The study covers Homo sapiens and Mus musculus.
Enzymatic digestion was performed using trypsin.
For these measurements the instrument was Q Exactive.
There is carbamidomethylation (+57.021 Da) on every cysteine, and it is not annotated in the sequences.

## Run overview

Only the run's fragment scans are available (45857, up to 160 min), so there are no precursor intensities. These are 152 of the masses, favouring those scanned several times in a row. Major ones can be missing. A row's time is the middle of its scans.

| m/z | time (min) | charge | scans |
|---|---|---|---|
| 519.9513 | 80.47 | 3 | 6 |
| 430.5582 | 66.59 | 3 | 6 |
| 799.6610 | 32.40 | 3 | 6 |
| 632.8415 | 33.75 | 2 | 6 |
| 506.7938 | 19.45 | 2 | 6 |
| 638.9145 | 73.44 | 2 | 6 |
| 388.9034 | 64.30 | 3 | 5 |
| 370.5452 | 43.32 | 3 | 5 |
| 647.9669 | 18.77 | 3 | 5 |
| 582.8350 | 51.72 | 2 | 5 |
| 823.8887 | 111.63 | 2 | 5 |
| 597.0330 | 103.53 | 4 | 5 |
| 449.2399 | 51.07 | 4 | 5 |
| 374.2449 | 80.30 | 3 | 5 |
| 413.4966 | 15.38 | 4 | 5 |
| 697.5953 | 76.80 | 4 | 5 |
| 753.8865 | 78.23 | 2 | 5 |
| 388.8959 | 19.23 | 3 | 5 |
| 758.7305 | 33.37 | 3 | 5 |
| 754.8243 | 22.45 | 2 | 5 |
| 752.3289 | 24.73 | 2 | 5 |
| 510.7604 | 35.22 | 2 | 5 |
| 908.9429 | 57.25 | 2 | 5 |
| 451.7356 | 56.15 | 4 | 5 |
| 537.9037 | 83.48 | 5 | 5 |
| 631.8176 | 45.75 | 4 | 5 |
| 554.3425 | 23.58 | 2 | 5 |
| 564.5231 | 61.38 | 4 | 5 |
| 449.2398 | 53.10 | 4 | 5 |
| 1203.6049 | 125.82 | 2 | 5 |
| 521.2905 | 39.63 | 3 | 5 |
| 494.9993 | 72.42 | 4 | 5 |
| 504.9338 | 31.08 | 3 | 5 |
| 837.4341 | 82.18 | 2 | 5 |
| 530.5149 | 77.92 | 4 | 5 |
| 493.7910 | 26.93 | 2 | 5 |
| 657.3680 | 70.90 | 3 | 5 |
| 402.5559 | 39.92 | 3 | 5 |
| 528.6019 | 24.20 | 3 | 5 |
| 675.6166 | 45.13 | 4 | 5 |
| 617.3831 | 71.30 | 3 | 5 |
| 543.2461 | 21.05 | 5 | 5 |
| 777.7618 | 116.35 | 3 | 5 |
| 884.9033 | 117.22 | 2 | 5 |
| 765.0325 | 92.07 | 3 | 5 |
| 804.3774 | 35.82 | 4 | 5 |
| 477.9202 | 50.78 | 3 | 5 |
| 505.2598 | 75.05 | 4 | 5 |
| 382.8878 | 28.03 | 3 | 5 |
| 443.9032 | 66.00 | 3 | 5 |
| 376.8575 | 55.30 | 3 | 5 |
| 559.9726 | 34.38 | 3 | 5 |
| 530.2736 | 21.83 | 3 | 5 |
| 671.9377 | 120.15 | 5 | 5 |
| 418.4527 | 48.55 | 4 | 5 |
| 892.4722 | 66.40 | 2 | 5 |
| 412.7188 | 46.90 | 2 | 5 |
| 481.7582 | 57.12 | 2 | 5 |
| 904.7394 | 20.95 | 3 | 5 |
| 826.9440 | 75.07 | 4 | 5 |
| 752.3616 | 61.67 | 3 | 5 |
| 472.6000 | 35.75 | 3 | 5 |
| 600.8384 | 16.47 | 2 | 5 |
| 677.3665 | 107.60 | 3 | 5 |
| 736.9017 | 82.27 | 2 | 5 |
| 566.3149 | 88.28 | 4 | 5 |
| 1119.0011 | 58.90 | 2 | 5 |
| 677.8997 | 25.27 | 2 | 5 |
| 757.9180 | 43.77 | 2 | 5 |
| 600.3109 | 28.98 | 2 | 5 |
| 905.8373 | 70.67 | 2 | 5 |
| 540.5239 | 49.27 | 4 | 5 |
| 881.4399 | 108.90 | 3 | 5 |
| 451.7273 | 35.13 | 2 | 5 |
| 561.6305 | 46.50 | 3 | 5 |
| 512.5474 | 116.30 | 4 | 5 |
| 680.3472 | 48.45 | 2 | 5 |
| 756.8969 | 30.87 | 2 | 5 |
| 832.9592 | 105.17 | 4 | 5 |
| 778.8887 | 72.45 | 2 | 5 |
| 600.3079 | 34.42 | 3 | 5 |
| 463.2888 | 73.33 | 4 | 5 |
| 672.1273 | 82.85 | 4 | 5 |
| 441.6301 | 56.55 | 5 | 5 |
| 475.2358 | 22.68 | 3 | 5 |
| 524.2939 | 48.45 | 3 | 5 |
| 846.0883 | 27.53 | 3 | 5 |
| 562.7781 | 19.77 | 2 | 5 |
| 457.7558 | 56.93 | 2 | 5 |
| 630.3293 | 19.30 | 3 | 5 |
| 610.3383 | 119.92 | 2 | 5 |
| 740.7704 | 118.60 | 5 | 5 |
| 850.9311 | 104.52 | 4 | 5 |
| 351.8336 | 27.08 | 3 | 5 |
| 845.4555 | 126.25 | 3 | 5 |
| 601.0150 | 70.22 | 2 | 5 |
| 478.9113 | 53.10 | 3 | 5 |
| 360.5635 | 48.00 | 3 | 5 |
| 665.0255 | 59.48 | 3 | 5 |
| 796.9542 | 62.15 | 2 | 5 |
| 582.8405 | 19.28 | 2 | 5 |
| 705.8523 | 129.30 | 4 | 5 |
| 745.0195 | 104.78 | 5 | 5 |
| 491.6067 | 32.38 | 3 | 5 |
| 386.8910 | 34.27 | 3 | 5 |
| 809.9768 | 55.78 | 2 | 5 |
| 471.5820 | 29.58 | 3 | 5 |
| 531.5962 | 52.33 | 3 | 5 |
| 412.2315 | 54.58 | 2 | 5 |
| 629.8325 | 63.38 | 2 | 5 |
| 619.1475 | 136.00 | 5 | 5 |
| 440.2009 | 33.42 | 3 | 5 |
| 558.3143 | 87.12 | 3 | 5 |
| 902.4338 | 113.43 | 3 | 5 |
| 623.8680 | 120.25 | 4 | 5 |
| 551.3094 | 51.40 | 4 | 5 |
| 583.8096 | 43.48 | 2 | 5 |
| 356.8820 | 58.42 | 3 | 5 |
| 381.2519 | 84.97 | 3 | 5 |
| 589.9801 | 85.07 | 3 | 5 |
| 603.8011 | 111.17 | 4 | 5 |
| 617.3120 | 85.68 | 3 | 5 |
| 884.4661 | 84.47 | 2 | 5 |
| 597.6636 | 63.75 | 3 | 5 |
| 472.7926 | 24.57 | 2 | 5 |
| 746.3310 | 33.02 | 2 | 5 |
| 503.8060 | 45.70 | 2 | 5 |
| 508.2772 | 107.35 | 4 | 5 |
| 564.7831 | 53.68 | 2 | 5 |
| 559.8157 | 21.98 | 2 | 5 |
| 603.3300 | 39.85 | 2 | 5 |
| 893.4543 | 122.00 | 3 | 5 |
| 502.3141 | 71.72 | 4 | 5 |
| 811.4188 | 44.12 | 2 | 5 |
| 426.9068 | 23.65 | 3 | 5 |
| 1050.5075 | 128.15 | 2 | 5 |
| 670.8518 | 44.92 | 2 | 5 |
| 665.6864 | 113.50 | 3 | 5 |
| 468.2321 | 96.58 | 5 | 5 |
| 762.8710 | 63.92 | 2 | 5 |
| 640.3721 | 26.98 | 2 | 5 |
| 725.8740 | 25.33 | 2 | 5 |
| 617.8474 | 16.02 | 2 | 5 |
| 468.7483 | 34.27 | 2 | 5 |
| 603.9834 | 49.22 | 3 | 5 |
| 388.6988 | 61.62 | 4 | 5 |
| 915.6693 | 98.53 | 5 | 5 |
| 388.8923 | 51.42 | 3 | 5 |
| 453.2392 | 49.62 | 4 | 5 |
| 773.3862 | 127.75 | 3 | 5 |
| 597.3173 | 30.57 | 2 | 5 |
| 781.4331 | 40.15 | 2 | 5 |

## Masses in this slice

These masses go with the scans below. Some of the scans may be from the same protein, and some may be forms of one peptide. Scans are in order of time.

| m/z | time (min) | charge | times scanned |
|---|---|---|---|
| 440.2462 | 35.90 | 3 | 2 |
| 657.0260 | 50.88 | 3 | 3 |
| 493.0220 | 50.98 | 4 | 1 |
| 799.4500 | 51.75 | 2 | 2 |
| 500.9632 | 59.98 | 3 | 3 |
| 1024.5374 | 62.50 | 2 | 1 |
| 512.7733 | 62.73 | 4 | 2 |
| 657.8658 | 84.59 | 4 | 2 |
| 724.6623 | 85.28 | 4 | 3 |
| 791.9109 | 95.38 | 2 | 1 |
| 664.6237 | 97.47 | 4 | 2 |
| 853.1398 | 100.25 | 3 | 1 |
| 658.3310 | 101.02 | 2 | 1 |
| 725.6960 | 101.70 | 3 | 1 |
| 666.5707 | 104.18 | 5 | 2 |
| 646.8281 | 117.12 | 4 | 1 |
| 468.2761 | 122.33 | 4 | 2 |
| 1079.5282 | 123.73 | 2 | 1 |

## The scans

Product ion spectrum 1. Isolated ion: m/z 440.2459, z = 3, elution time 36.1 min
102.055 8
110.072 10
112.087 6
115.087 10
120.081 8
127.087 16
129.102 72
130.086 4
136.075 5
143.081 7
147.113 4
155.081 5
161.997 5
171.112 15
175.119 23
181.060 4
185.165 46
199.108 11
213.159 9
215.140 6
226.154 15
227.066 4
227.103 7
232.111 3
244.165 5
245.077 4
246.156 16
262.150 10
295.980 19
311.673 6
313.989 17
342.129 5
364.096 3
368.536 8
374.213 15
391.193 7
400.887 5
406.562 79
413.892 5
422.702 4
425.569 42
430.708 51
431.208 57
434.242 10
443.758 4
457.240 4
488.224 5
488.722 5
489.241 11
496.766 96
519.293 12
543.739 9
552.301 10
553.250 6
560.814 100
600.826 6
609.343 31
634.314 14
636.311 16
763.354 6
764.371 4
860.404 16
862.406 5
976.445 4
Match: TPKIQEQYRR [99%]
Identified fragments: 102.055 -> E immonium; 112.087 -> R-17 immonium; 136.075 -> Y immonium; 171.112 -> a_2; 175.119 -> y_1; 199.108 -> b_2; 311.673 -> y_4^2; 374.213 -> y_8^3; 406.562 -> y_9^3; 434.242 -> parent-18^3; 496.766 -> y_7^2; 552.301 -> y_8-17^2; 560.814 -> y_8^2; 600.826 -> y_9-17^2; 609.343 -> y_9^2; 862.406 -> y_6-17
Probably mixed in: VIEDPEDKESR/3 at m/z 439.55, with 213.159 -> b_2; 262.150 -> y_2; 391.193 -> y_3; 634.314 -> y_5; 763.354 -> y_6; 860.404 -> y_7

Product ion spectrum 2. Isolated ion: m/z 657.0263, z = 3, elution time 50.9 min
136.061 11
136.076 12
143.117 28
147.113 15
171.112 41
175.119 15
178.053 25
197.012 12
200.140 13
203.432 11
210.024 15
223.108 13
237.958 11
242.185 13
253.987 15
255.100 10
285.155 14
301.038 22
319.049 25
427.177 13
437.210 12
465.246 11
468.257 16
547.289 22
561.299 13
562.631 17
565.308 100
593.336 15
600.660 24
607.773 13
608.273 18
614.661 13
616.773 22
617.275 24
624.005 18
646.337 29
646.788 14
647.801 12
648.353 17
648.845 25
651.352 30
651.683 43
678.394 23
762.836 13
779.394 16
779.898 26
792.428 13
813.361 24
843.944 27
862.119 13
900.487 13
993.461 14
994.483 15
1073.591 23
Match: VALKGNIETNHNLPPSHK [90%]
Identified fragments: 143.117 -> a_2; 147.113 -> y_1; 171.112 -> b_2; 285.155 -> internal GNI; 465.246 -> y_8^2; 468.257 -> y_4; 547.289 -> y_5-18; 562.631 -> y_15^3; 565.308 -> y_5; 624.005 -> y_17^3; 646.337 -> b_12^2; 651.352 -> parent-17^3; 651.683 -> parent-17^3 iso1; 678.394 -> y_6; 779.394 -> y_14^2; 779.898 -> y_14^2 iso1; 792.428 -> y_7

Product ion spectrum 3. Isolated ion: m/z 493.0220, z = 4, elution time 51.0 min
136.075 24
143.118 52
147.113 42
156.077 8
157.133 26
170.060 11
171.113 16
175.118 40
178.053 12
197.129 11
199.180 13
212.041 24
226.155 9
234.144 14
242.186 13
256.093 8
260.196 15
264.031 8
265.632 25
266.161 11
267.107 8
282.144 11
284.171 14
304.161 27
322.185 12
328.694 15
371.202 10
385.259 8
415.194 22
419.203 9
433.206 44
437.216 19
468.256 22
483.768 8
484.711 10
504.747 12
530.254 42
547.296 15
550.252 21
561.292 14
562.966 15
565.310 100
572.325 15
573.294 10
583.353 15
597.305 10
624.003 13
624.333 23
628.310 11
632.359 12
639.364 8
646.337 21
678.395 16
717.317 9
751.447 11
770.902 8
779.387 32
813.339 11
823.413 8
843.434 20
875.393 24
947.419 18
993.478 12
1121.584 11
The same neutral mass as scan 2, at another charge and at about the same time. Recurring here: scan 2's b_2, b_12^2, y_1, y_4, y_5, y_6, y_14^2 and y_17^3.
Match: VALKGNIETNHNLPPSHK [99%]
Identified fragments: 143.118 -> a_2; 147.113 -> y_1; 171.113 -> b_2; 226.155 -> b_5-18^2; 266.161 -> y_2-18; 282.144 -> internal PPS; 284.171 -> y_2; 371.202 -> y_3; 419.203 -> internal PPSH; 468.256 -> y_4; 547.296 -> y_5-18; 565.310 -> y_5; 583.353 -> b_6; 624.003 -> y_17^3; 624.333 -> y_17^3 iso1; 628.310 -> y_11-18^2; 646.337 -> b_12^2; 678.395 -> y_6; 779.387 -> y_14^2; 843.434 -> y_15^2

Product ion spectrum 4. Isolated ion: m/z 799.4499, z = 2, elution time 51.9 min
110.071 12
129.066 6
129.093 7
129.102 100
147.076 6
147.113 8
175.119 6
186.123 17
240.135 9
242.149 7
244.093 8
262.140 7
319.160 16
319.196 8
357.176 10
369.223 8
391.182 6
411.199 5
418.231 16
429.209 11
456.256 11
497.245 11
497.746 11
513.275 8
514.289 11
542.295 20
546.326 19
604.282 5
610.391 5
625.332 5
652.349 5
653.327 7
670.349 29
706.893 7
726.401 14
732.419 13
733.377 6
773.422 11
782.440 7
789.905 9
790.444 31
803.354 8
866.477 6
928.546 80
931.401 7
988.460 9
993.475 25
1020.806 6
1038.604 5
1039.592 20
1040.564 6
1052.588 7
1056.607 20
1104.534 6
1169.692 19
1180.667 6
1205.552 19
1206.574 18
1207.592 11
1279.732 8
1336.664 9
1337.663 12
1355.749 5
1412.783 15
Match: GKGGEIQPVSVKVGDK [99%]
Identified fragments: 129.102 -> y_1-18; 147.113 -> y_1; 186.123 -> b_2; 242.149 -> internal IQ; 244.093 -> internal GGE; 262.140 -> y_2; 319.160 -> y_3; 357.176 -> internal GGEI; 411.199 -> b_5-18; 418.231 -> y_4; 429.209 -> b_5; 456.256 -> y_9-17^2; 542.295 -> b_6; 546.326 -> y_5; 610.391 -> internal PVSVKV; 652.349 -> b_7-18; 653.327 -> b_7-17; 670.349 -> b_7; 706.893 -> y_14^2; 726.401 -> b_15^2; 732.419 -> y_7; 790.444 -> parent-18^2; 866.477 -> b_9; 928.546 -> y_9; 1038.604 -> y_10-18; 1039.592 -> y_10-17; 1052.588 -> b_11; 1056.607 -> y_10; 1169.692 -> y_11; 1180.667 -> b_12; 1279.732 -> b_13; 1355.749 -> y_13; 1412.783 -> y_14
Probably mixed in: SSDEQKQQPPNSFSQQHSETQGAEKPDPESSHSPPR/5 at m/z 798.57, with 175.119 -> y_1; 369.223 -> y_3; 803.354 -> b_7; 993.475 -> y_9; 1205.552 -> y_11

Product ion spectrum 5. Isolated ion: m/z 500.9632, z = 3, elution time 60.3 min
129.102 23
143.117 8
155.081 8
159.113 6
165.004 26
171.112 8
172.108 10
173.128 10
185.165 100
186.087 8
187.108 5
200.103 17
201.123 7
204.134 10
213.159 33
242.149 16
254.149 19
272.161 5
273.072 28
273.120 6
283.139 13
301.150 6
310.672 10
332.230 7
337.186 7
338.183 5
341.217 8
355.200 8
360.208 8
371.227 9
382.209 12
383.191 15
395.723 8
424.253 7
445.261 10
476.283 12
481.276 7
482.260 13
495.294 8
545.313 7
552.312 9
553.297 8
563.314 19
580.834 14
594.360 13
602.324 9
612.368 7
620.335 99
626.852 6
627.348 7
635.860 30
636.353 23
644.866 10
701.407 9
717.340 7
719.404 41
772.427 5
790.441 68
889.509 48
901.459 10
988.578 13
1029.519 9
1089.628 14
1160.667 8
Match: VLQATVVAVGSGSKGK [99%]
Identified fragments: 129.102 -> y_1-18; 143.117 -> internal VA-28; 171.112 -> internal VA; 172.108 -> internal QA-28; 173.128 -> internal TV-28; 185.165 -> a_2; 187.108 -> y_2-17; 200.103 -> internal QA; 201.123 -> internal TV; 204.134 -> y_2; 213.159 -> b_2; 242.149 -> internal LQ; 254.149 -> internal ATV-18; 272.161 -> internal ATV; 283.139 -> internal QAT-18; 301.150 -> internal QAT; 310.672 -> y_7^2; 332.230 -> y_3; 341.217 -> b_3; 360.208 -> y_8^2; 371.227 -> internal ATVV; 395.723 -> y_9^2; 445.261 -> y_10^2; 476.283 -> y_5; 545.313 -> y_12^2; 563.314 -> y_6; 580.834 -> y_13^2; 594.360 -> b_6-18; 602.324 -> y_7-18; 612.368 -> b_6; 620.335 -> y_7; 635.860 -> y_14-18^2; 636.353 -> y_14-17^2; 644.866 -> y_14^2; 701.407 -> y_15^2; 719.404 -> y_8; 772.427 -> y_9-18; 790.441 -> y_9; 889.509 -> y_10; 988.578 -> y_11; 1089.628 -> y_12; 1160.667 -> y_13

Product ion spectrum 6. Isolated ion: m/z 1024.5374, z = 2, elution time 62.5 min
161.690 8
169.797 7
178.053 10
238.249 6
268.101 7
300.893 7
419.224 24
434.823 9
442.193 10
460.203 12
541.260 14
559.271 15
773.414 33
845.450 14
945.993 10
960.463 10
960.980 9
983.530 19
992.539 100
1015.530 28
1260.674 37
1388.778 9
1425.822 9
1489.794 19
Match: SAAETVTKGGIM[Oxidation]LPEKSQGK [90%]
Identified fragments: 419.224 -> y_4; 442.193 -> b_5-18; 460.203 -> b_5; 541.260 -> b_6-18; 559.271 -> b_6; 773.414 -> y_7; 845.450 -> b_9; 992.539 -> parent-64^2; 1015.530 -> b_11; 1260.674 -> y_12; 1388.778 -> y_13; 1489.794 -> y_14

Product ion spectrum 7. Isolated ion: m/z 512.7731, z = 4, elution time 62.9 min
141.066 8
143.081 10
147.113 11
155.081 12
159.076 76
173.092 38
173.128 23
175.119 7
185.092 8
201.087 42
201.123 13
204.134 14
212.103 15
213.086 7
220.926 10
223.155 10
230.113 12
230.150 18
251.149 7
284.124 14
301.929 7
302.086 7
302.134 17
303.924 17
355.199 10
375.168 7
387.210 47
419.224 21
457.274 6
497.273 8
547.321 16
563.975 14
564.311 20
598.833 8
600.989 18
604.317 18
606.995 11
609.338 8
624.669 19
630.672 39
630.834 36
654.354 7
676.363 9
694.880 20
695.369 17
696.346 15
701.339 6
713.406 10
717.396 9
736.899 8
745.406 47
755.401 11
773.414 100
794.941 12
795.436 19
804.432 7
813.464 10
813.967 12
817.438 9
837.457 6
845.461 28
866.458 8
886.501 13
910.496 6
Match: SAAETVTKGGIM[Oxidation]LPEKSQGK [99%]
Identified fragments: 141.066 -> b_2-18; 143.081 -> internal AA; 147.113 -> y_1; 159.076 -> b_2; 173.092 -> internal AE-28; 173.128 -> internal TV-28; 201.087 -> internal AE; 201.123 -> internal TV; 204.134 -> y_2; 212.103 -> b_3-18; 230.113 -> b_3; 230.150 -> internal TK; 284.124 -> internal AET-18; 302.134 -> internal AET; 355.199 -> internal PEK; 375.168 -> internal GGIM[Oxidation]; 387.210 -> y_7^2; 419.224 -> y_4; 497.273 -> y_14^3; 547.321 -> y_5; 563.975 -> y_16^3; 564.311 -> y_16^3 iso1; 598.833 -> y_12-64^2; 606.995 -> y_17^3; 630.672 -> y_18^3; 630.834 -> y_12^2; 654.354 -> y_19^3; 676.363 -> y_6; 694.880 -> y_13^2; 713.406 -> y_14-64^2; 736.899 -> y_14-17^2; 745.406 -> y_14^2; 755.401 -> y_7-18; 773.414 -> y_7; 794.941 -> y_15^2; 795.436 -> y_15^2 iso1; 813.464 -> y_16-64^2; 813.967 -> y_16-64^2 iso1; 845.461 -> y_16^2; 886.501 -> y_8

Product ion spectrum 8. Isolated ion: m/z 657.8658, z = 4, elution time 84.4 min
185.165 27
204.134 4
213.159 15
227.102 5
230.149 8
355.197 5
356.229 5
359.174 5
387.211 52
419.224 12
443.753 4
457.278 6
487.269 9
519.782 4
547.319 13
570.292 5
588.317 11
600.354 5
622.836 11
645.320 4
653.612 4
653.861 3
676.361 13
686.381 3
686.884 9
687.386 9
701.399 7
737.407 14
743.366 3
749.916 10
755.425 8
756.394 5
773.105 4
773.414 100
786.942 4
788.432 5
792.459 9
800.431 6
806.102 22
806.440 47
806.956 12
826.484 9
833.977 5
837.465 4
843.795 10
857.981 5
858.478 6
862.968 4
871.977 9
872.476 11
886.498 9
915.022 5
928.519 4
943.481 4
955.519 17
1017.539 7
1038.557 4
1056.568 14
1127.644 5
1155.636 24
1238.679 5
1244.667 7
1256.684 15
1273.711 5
Relative to scan 7, the neutral mass is about 580.37 Da heavier. The peaks in common include that scan's y_2, y_4, y_5, y_6, y_7, y_7^2 and y_8.
Match: VLVERSAAETVTKGGIMLPEKSQGK [99%]
Identified fragments: 185.165 -> a_2; 204.134 -> y_2; 213.159 -> b_2; 227.102 -> internal PE; 230.149 -> internal TK; 355.197 -> internal PEK; 356.229 -> internal KGGI; 359.174 -> internal GGIM; 387.211 -> y_7^2; 419.224 -> y_4; 443.753 -> y_8^2; 519.782 -> b_10-18^2; 547.319 -> y_5; 570.292 -> internal PEKSQ; 622.836 -> y_12^2; 653.612 -> parent-17^4; 653.861 -> parent-17^4 iso1; 676.361 -> y_6; 686.884 -> y_13^2; 687.386 -> y_13^2 iso1; 737.407 -> y_14^2; 749.916 -> b_15^2; 756.394 -> y_7-17; 773.414 -> y_7; 786.942 -> y_15^2; 806.102 -> y_23^3; 806.440 -> y_23^3 iso1; 826.484 -> b_8; 837.465 -> y_16^2; 843.795 -> y_24^3; 862.968 -> b_17-18^2; 871.977 -> b_17^2; 872.476 -> b_17^2 iso1; 886.498 -> y_8; 928.519 -> b_18^2; 955.519 -> b_9; 1017.539 -> y_9; 1038.557 -> b_10-18; 1056.568 -> b_10; 1127.644 -> a_11; 1155.636 -> b_11; 1238.679 -> b_12-18; 1244.667 -> y_12; 1256.684 -> b_12

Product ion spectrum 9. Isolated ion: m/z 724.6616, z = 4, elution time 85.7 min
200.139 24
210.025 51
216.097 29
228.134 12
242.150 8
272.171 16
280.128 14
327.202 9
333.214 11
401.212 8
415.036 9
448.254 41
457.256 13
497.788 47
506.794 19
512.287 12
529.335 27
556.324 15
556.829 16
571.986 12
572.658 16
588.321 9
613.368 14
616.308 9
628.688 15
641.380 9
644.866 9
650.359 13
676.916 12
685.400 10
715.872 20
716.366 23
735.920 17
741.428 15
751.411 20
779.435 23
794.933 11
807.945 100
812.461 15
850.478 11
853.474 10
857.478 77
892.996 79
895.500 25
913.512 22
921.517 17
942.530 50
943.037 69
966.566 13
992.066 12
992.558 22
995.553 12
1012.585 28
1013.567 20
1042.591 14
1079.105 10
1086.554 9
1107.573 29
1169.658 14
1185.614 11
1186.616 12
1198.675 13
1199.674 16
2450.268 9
Match: SQGKVLQATVVAVGSGSKGKGGEIQPVSVK [99%]
Identified fragments: 216.097 -> b_2; 228.134 -> internal AVG; 242.150 -> internal LQ; 327.202 -> internal VAVG; 333.214 -> y_3; 401.212 -> b_4; 448.254 -> b_9-18^2; 457.256 -> b_9^2; 497.788 -> b_10-18^2; 506.794 -> b_10^2; 529.335 -> y_5; 556.324 -> b_11^2; 556.829 -> b_11^2 iso1; 571.986 -> y_18^3; 613.368 -> b_6; 628.688 -> y_20^3; 641.380 -> b_13^2; 735.920 -> y_15^2; 741.428 -> b_7; 779.435 -> y_16^2; 807.945 -> y_17^2; 812.461 -> b_8; 857.478 -> y_18^2; 892.996 -> y_19^2; 895.500 -> b_9-18; 913.512 -> b_9; 942.530 -> y_20^2; 943.037 -> y_20^2 iso1; 992.066 -> y_21^2; 995.553 -> b_10-17; 1012.585 -> b_10; 1013.567 -> y_10; 1042.591 -> y_22^2; 1198.675 -> y_12; 1199.674 -> y_12 iso1

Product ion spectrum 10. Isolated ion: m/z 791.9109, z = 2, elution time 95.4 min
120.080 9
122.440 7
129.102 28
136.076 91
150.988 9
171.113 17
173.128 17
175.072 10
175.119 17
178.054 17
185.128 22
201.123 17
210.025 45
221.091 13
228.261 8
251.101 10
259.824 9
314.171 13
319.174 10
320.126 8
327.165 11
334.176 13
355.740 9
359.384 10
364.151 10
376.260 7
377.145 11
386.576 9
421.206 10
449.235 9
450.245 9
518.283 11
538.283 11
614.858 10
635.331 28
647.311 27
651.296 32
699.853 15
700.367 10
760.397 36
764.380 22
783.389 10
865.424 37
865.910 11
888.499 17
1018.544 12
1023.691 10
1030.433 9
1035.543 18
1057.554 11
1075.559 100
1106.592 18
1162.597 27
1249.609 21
Match: IAEYAFKLAQESGR [90%]
Identified fragments: 120.080 -> F immonium; 136.076 -> Y immonium; 175.119 -> y_1; 185.128 -> b_2; 314.171 -> b_3; 319.174 -> y_3; 364.151 -> internal AEY; 518.283 -> y_9^2; 635.331 -> y_11^2; 647.311 -> y_6; 699.853 -> y_12^2; 760.397 -> y_7; 888.499 -> y_8; 1018.544 -> y_9-17; 1035.543 -> y_9; 1106.592 -> y_10
Probably mixed in: IGYSSPLTLSDQSSK/2 at m/z 791.90, with 171.113 -> b_2; 334.176 -> b_3; 421.206 -> b_4; 449.235 -> y_4; 651.296 -> y_6; 764.380 -> y_7; 865.424 -> y_8; 1075.559 -> y_10; 1162.597 -> y_11

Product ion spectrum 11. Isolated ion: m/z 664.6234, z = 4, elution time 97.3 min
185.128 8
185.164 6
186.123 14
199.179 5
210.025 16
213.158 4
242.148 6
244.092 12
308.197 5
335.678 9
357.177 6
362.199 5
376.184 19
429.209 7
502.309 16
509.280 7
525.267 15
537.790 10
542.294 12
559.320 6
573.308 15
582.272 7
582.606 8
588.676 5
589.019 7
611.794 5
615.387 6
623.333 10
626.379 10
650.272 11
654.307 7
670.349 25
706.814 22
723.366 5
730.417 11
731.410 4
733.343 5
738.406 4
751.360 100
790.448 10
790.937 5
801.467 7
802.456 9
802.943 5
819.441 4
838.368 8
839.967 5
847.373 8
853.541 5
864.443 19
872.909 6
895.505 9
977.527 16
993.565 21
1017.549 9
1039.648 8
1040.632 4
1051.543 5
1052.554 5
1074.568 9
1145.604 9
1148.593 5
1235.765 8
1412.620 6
Compared with scan 4, this peptide measures about 1057.58 Da heavier. The peaks in common include that scan's b_2, b_5, b_6 and b_7.
Match: GKGGEIQPVSVKVGDKVLLPEYGGTK [99%]
Identified fragments: 185.164 -> internal VL-28; 186.123 -> b_2; 213.158 -> internal VL; 242.148 -> internal IQ; 244.092 -> internal GGE; 335.678 -> b_7^2; 357.177 -> internal GGEI; 362.199 -> y_4; 376.184 -> y_7^2; 429.209 -> b_5; 525.267 -> y_5; 542.294 -> b_6; 654.307 -> y_6; 670.349 -> b_7; 733.343 -> y_7-18; 738.406 -> y_14^2; 751.360 -> y_7; 790.448 -> b_16^2; 802.456 -> y_15^2; 839.967 -> b_17^2; 864.443 -> y_8; 895.505 -> y_17^2; 977.527 -> y_9; 993.565 -> y_19^2

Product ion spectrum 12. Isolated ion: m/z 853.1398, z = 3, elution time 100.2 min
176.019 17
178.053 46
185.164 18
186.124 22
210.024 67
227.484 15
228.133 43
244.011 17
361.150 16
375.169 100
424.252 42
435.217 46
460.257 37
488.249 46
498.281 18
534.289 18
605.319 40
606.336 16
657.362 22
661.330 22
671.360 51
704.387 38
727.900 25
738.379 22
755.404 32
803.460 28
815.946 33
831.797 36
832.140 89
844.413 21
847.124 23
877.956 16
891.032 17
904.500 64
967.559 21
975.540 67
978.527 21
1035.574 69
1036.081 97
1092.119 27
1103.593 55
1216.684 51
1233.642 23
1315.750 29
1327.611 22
Match: GGIM[Oxidation]LPEKSQGKVLQATVVAVGSGSK [99%]
Identified fragments: 186.124 -> internal GK; 228.133 -> b_3; 375.169 -> b_4; 424.252 -> b_5-64; 435.217 -> y_5; 460.257 -> a_5; 488.249 -> b_5; 534.289 -> y_6; 605.319 -> y_7; 671.360 -> b_13^2; 704.387 -> y_8; 727.900 -> b_14^2; 803.460 -> y_9; 831.797 -> parent-64^3; 847.124 -> parent-18^3; 904.500 -> y_10; 975.540 -> y_11; 978.527 -> y_20-17^2; 1035.574 -> y_21^2; 1036.081 -> y_21^2 iso1; 1092.119 -> y_22^2; 1103.593 -> y_12; 1216.684 -> y_13; 1315.750 -> y_14

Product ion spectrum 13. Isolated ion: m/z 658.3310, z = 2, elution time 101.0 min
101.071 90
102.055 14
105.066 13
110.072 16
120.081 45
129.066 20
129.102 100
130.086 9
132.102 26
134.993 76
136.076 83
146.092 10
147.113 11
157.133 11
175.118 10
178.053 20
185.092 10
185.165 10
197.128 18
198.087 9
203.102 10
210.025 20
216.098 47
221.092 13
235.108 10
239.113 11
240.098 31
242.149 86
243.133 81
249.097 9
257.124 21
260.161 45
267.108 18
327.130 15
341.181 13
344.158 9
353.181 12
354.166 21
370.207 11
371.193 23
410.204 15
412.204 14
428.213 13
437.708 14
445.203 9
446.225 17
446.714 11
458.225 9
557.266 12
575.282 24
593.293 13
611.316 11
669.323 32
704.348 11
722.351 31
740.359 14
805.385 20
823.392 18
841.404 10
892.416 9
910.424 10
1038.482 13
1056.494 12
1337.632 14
Match: ETKSFFTSQQL [99%]
Identified fragments: 101.071 -> Q immonium; 102.055 -> a_1; 120.081 -> F immonium; 132.102 -> y_1; 203.102 -> a_2; 242.149 -> y_2-18; 243.133 -> y_2-17; 260.161 -> y_2; 341.181 -> b_3-18; 344.158 -> internal SQQ; 370.207 -> y_3-18; 371.193 -> y_3-17; 412.204 -> b_7-18^2; 428.213 -> b_4-18; 445.203 -> internal TSQQ; 446.225 -> b_4; 458.225 -> y_4-17; 575.282 -> b_5-18; 593.293 -> b_5; 722.351 -> b_6-18; 740.359 -> b_6; 823.392 -> b_7-18; 841.404 -> b_7; 910.424 -> b_8-18; 1038.482 -> b_9-18; 1056.494 -> b_9

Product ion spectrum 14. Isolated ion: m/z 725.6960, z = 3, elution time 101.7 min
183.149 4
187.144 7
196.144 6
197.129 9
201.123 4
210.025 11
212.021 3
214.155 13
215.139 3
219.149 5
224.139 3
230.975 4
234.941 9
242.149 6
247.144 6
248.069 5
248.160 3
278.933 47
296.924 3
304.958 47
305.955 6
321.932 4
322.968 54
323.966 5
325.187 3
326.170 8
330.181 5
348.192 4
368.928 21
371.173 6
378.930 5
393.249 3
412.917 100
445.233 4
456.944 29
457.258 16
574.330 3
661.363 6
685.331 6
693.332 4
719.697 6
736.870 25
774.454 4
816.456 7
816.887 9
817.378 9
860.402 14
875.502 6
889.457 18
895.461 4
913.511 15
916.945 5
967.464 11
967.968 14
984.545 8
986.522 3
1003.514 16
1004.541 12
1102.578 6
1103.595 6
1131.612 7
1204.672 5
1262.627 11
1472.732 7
Match: QLTLSCPLCVNPVCRETK [99%]
Identified fragments: 214.155 -> a_2; 224.139 -> b_2-18; 242.149 -> b_2; 248.160 -> y_2; 325.187 -> b_3-18; 326.170 -> b_3-17; 371.173 -> internal CPL; 445.233 -> y_7^2; 685.331 -> b_6-18; 693.332 -> y_5; 719.697 -> parent-18^3; 736.870 -> y_12^2; 816.887 -> y_13^2; 860.402 -> y_14^2; 889.457 -> y_7; 895.461 -> b_8-18; 916.945 -> y_15^2; 967.464 -> y_16^2; 967.968 -> y_16^2 iso1; 1102.578 -> y_9; 1472.732 -> y_12

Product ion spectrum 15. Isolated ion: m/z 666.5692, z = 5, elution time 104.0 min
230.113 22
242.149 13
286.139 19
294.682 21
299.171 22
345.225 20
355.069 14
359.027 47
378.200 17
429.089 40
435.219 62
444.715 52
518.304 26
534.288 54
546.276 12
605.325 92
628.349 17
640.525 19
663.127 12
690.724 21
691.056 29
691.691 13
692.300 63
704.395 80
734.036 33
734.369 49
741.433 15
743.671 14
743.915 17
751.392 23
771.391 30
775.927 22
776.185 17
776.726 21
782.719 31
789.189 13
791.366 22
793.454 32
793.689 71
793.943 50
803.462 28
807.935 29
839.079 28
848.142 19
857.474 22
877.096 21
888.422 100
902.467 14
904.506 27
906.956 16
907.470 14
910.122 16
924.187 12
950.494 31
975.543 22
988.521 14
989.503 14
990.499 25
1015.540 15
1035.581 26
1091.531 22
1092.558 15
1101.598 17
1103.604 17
Relative to scan 12, the neutral mass is about 771.41 Da heavier. Shared peaks include that scan's y_6, y_7, y_8, y_9, y_10, y_11, y_12 and y_21^2.
Match: SAAETVTKGGIMLPEKSQGKVLQATVVAVGSGSK [90%]
Identified fragments: 230.113 -> b_3; 378.200 -> y_4; 435.219 -> y_5; 534.288 -> y_6; 605.325 -> y_7; 690.724 -> y_21^3; 691.056 -> y_21^3 iso1; 704.395 -> y_8; 771.391 -> b_8-17; 803.462 -> y_9; 904.506 -> y_10; 924.187 -> y_28^3; 975.543 -> y_11; 1015.540 -> b_11; 1035.581 -> y_21^2; 1103.604 -> y_12

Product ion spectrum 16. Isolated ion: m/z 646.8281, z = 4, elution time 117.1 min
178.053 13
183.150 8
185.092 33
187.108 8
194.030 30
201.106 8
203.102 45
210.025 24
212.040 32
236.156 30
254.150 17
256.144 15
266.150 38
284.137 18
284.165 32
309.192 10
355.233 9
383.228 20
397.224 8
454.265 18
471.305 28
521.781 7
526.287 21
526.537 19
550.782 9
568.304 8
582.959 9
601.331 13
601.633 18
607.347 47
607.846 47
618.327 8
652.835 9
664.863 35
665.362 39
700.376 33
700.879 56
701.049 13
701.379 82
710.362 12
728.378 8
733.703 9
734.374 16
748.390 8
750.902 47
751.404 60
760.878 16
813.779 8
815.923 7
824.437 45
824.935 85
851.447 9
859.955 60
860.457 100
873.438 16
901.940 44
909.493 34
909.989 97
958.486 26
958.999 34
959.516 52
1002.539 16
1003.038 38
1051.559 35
Match: VGPMPWLGPQTDESIKGLCERGR at M+1 [90%]
Identified fragments: 254.150 -> b_3; 601.633 -> y_16^3; 652.835 -> y_11^2; 710.362 -> y_12^2; 733.703 -> y_19^3; 760.878 -> y_13^2; 873.438 -> y_15^2; 901.940 -> y_16^2; 958.486 -> y_17^2

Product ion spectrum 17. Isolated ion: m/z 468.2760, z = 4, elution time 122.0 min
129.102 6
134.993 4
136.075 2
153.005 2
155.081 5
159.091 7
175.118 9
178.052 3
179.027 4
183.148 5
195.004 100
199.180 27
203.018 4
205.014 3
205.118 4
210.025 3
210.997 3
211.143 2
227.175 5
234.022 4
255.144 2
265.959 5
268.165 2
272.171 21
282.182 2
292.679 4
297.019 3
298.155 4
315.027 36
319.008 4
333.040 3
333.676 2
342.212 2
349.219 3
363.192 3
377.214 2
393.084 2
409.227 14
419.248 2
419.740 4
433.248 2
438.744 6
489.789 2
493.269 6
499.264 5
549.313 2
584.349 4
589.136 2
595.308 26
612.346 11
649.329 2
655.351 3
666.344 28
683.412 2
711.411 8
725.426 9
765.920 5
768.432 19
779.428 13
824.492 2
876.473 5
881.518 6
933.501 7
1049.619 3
Match: LLINRDLVGPLAWHPR [99%]
Identified fragments: 159.091 -> W immonium; 175.118 -> y_1; 199.180 -> a_2; 205.118 -> y_3^2; 227.175 -> b_2; 255.144 -> y_2-17; 268.165 -> internal GPL; 272.171 -> y_2; 282.182 -> internal PLA; 298.155 -> y_4^2; 333.676 -> y_5^2; 409.227 -> y_3; 438.744 -> y_7^2; 499.264 -> internal INRD; 595.308 -> y_4; 666.344 -> y_5; 725.426 -> b_6; 765.920 -> y_13^2; 779.428 -> y_6; 876.473 -> y_7; 933.501 -> y_8

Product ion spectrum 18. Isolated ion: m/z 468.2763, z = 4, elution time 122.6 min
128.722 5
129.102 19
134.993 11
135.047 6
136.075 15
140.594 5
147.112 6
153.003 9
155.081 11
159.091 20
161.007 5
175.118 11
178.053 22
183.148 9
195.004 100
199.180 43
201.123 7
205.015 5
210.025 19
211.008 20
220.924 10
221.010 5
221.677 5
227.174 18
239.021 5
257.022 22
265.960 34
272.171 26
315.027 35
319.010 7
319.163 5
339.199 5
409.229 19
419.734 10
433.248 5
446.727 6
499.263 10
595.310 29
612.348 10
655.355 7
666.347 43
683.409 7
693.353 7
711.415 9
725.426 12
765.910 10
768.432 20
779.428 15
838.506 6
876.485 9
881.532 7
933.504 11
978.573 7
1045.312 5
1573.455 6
Same precursor as scan 17. Recurring here: scan 17's y_2, y_3, y_4, y_5, y_6, y_7, y_8 and y_13^2.
Match: LLINRDLVGPLAWHPR [99%]
Identified fragments: 159.091 -> W immonium; 175.118 -> y_1; 199.180 -> a_2; 227.174 -> b_2; 272.171 -> y_2; 339.199 -> internal GPLA; 409.229 -> y_3; 499.263 -> internal INRD; 595.310 -> y_4; 666.347 -> y_5; 725.426 -> b_6; 765.910 -> y_13^2; 779.428 -> y_6; 838.506 -> b_7; 876.485 -> y_7; 933.504 -> y_8

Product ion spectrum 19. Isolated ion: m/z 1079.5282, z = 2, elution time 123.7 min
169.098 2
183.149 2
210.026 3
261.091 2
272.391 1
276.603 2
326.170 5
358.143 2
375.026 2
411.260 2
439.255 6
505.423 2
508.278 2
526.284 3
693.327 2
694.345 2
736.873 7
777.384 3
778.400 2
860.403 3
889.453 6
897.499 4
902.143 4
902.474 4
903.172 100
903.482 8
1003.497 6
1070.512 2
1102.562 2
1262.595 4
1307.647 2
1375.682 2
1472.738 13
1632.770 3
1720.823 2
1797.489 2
Relative to scan 14, the neutral mass is about 17.02 Da lighter. Recurring here: that scan's y_5, y_7, y_9, y_12, y_12^2 and y_14^2.
Match: [Gln->pyro-Glu]-QLTLSCPLCVNPVCRETK [99%]
Identified fragments: 326.170 -> b_3; 411.260 -> a_4; 439.255 -> b_4; 508.278 -> b_5-18; 526.284 -> b_5; 693.327 -> y_5; 736.873 -> y_12^2; 860.403 -> y_14^2; 889.453 -> y_7; 1003.497 -> y_8; 1070.512 -> parent-18^2; 1102.562 -> y_9; 1262.595 -> y_10; 1375.682 -> y_11; 1472.738 -> y_12; 1632.770 -> y_13

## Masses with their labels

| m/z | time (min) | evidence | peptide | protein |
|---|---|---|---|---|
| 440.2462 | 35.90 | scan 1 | TPKIQEQYRR | FECH |
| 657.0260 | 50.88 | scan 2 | VALKGNIETNHNLPPSHK | IDH3G |
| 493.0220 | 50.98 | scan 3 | VALKGNIETNHNLPPSHK | IDH3G |
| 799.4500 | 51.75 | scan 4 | GKGGEIQPVSVKVGDK | HSPE1 |
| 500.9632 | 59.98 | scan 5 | VLQATVVAVGSGSKGK | HSPE1 |
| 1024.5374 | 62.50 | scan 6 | SAAETVTKGGIM[Oxidation]LPEKSQGK | HSPE1 |
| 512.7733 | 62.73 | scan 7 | SAAETVTKGGIM[Oxidation]LPEKSQGK | HSPE1 |
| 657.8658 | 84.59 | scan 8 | VLVERSAAETVTKGGIMLPEKSQGK | HSPE1 |
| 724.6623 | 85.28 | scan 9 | SQGKVLQATVVAVGSGSKGKGGEIQPVSVK | HSPE1 |
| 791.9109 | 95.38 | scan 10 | IAEYAFKLAQESGR | IDH3G |
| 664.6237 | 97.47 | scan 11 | GKGGEIQPVSVKVGDKVLLPEYGGTK | HSPE1 |
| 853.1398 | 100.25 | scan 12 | GGIM[Oxidation]LPEKSQGKVLQATVVAVGSGSK | HSPE1 |
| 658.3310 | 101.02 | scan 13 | ETKSFFTSQQL | FECH |
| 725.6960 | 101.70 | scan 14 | QLTLSCPLCVNPVCRETK | FECH |
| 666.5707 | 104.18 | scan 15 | SAAETVTKGGIMLPEKSQGKVLQATVVAVGSGSK | HSPE1 |
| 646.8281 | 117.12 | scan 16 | VGPMPWLGPQTDESIKGLCERGR at M+1 | FECH |
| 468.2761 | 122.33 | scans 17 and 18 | LLINRDLVGPLAWHPR | SIRT3 |
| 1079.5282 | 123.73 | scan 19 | [Gln->pyro-Glu]-QLTLSCPLCVNPVCRETK | FECH |

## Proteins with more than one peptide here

- Scans 1, 13, 14, 16 and 19: 4 peptides of Ferrochelatase, mitochondrial (FECH, P22830). These scans cover residues 116-125, 305-327 and 398-423 of its 423 residues.
- Scans 2, 3 and 10: 2 peptides of Isocitrate dehydrogenase [NAD] subunit gamma, mitochondrial (IDH3G, P51553). These scans cover residues 112-129 and 200-213 of its 393 residues.
- Scans 4, 5, 6, 7, 8, 9, 11, 12 and 15: 8 peptides of 10 kDa heat shock protein, mitochondrial (HSPE1, P61604). These scans cover residues 16-80 of its 102 residues.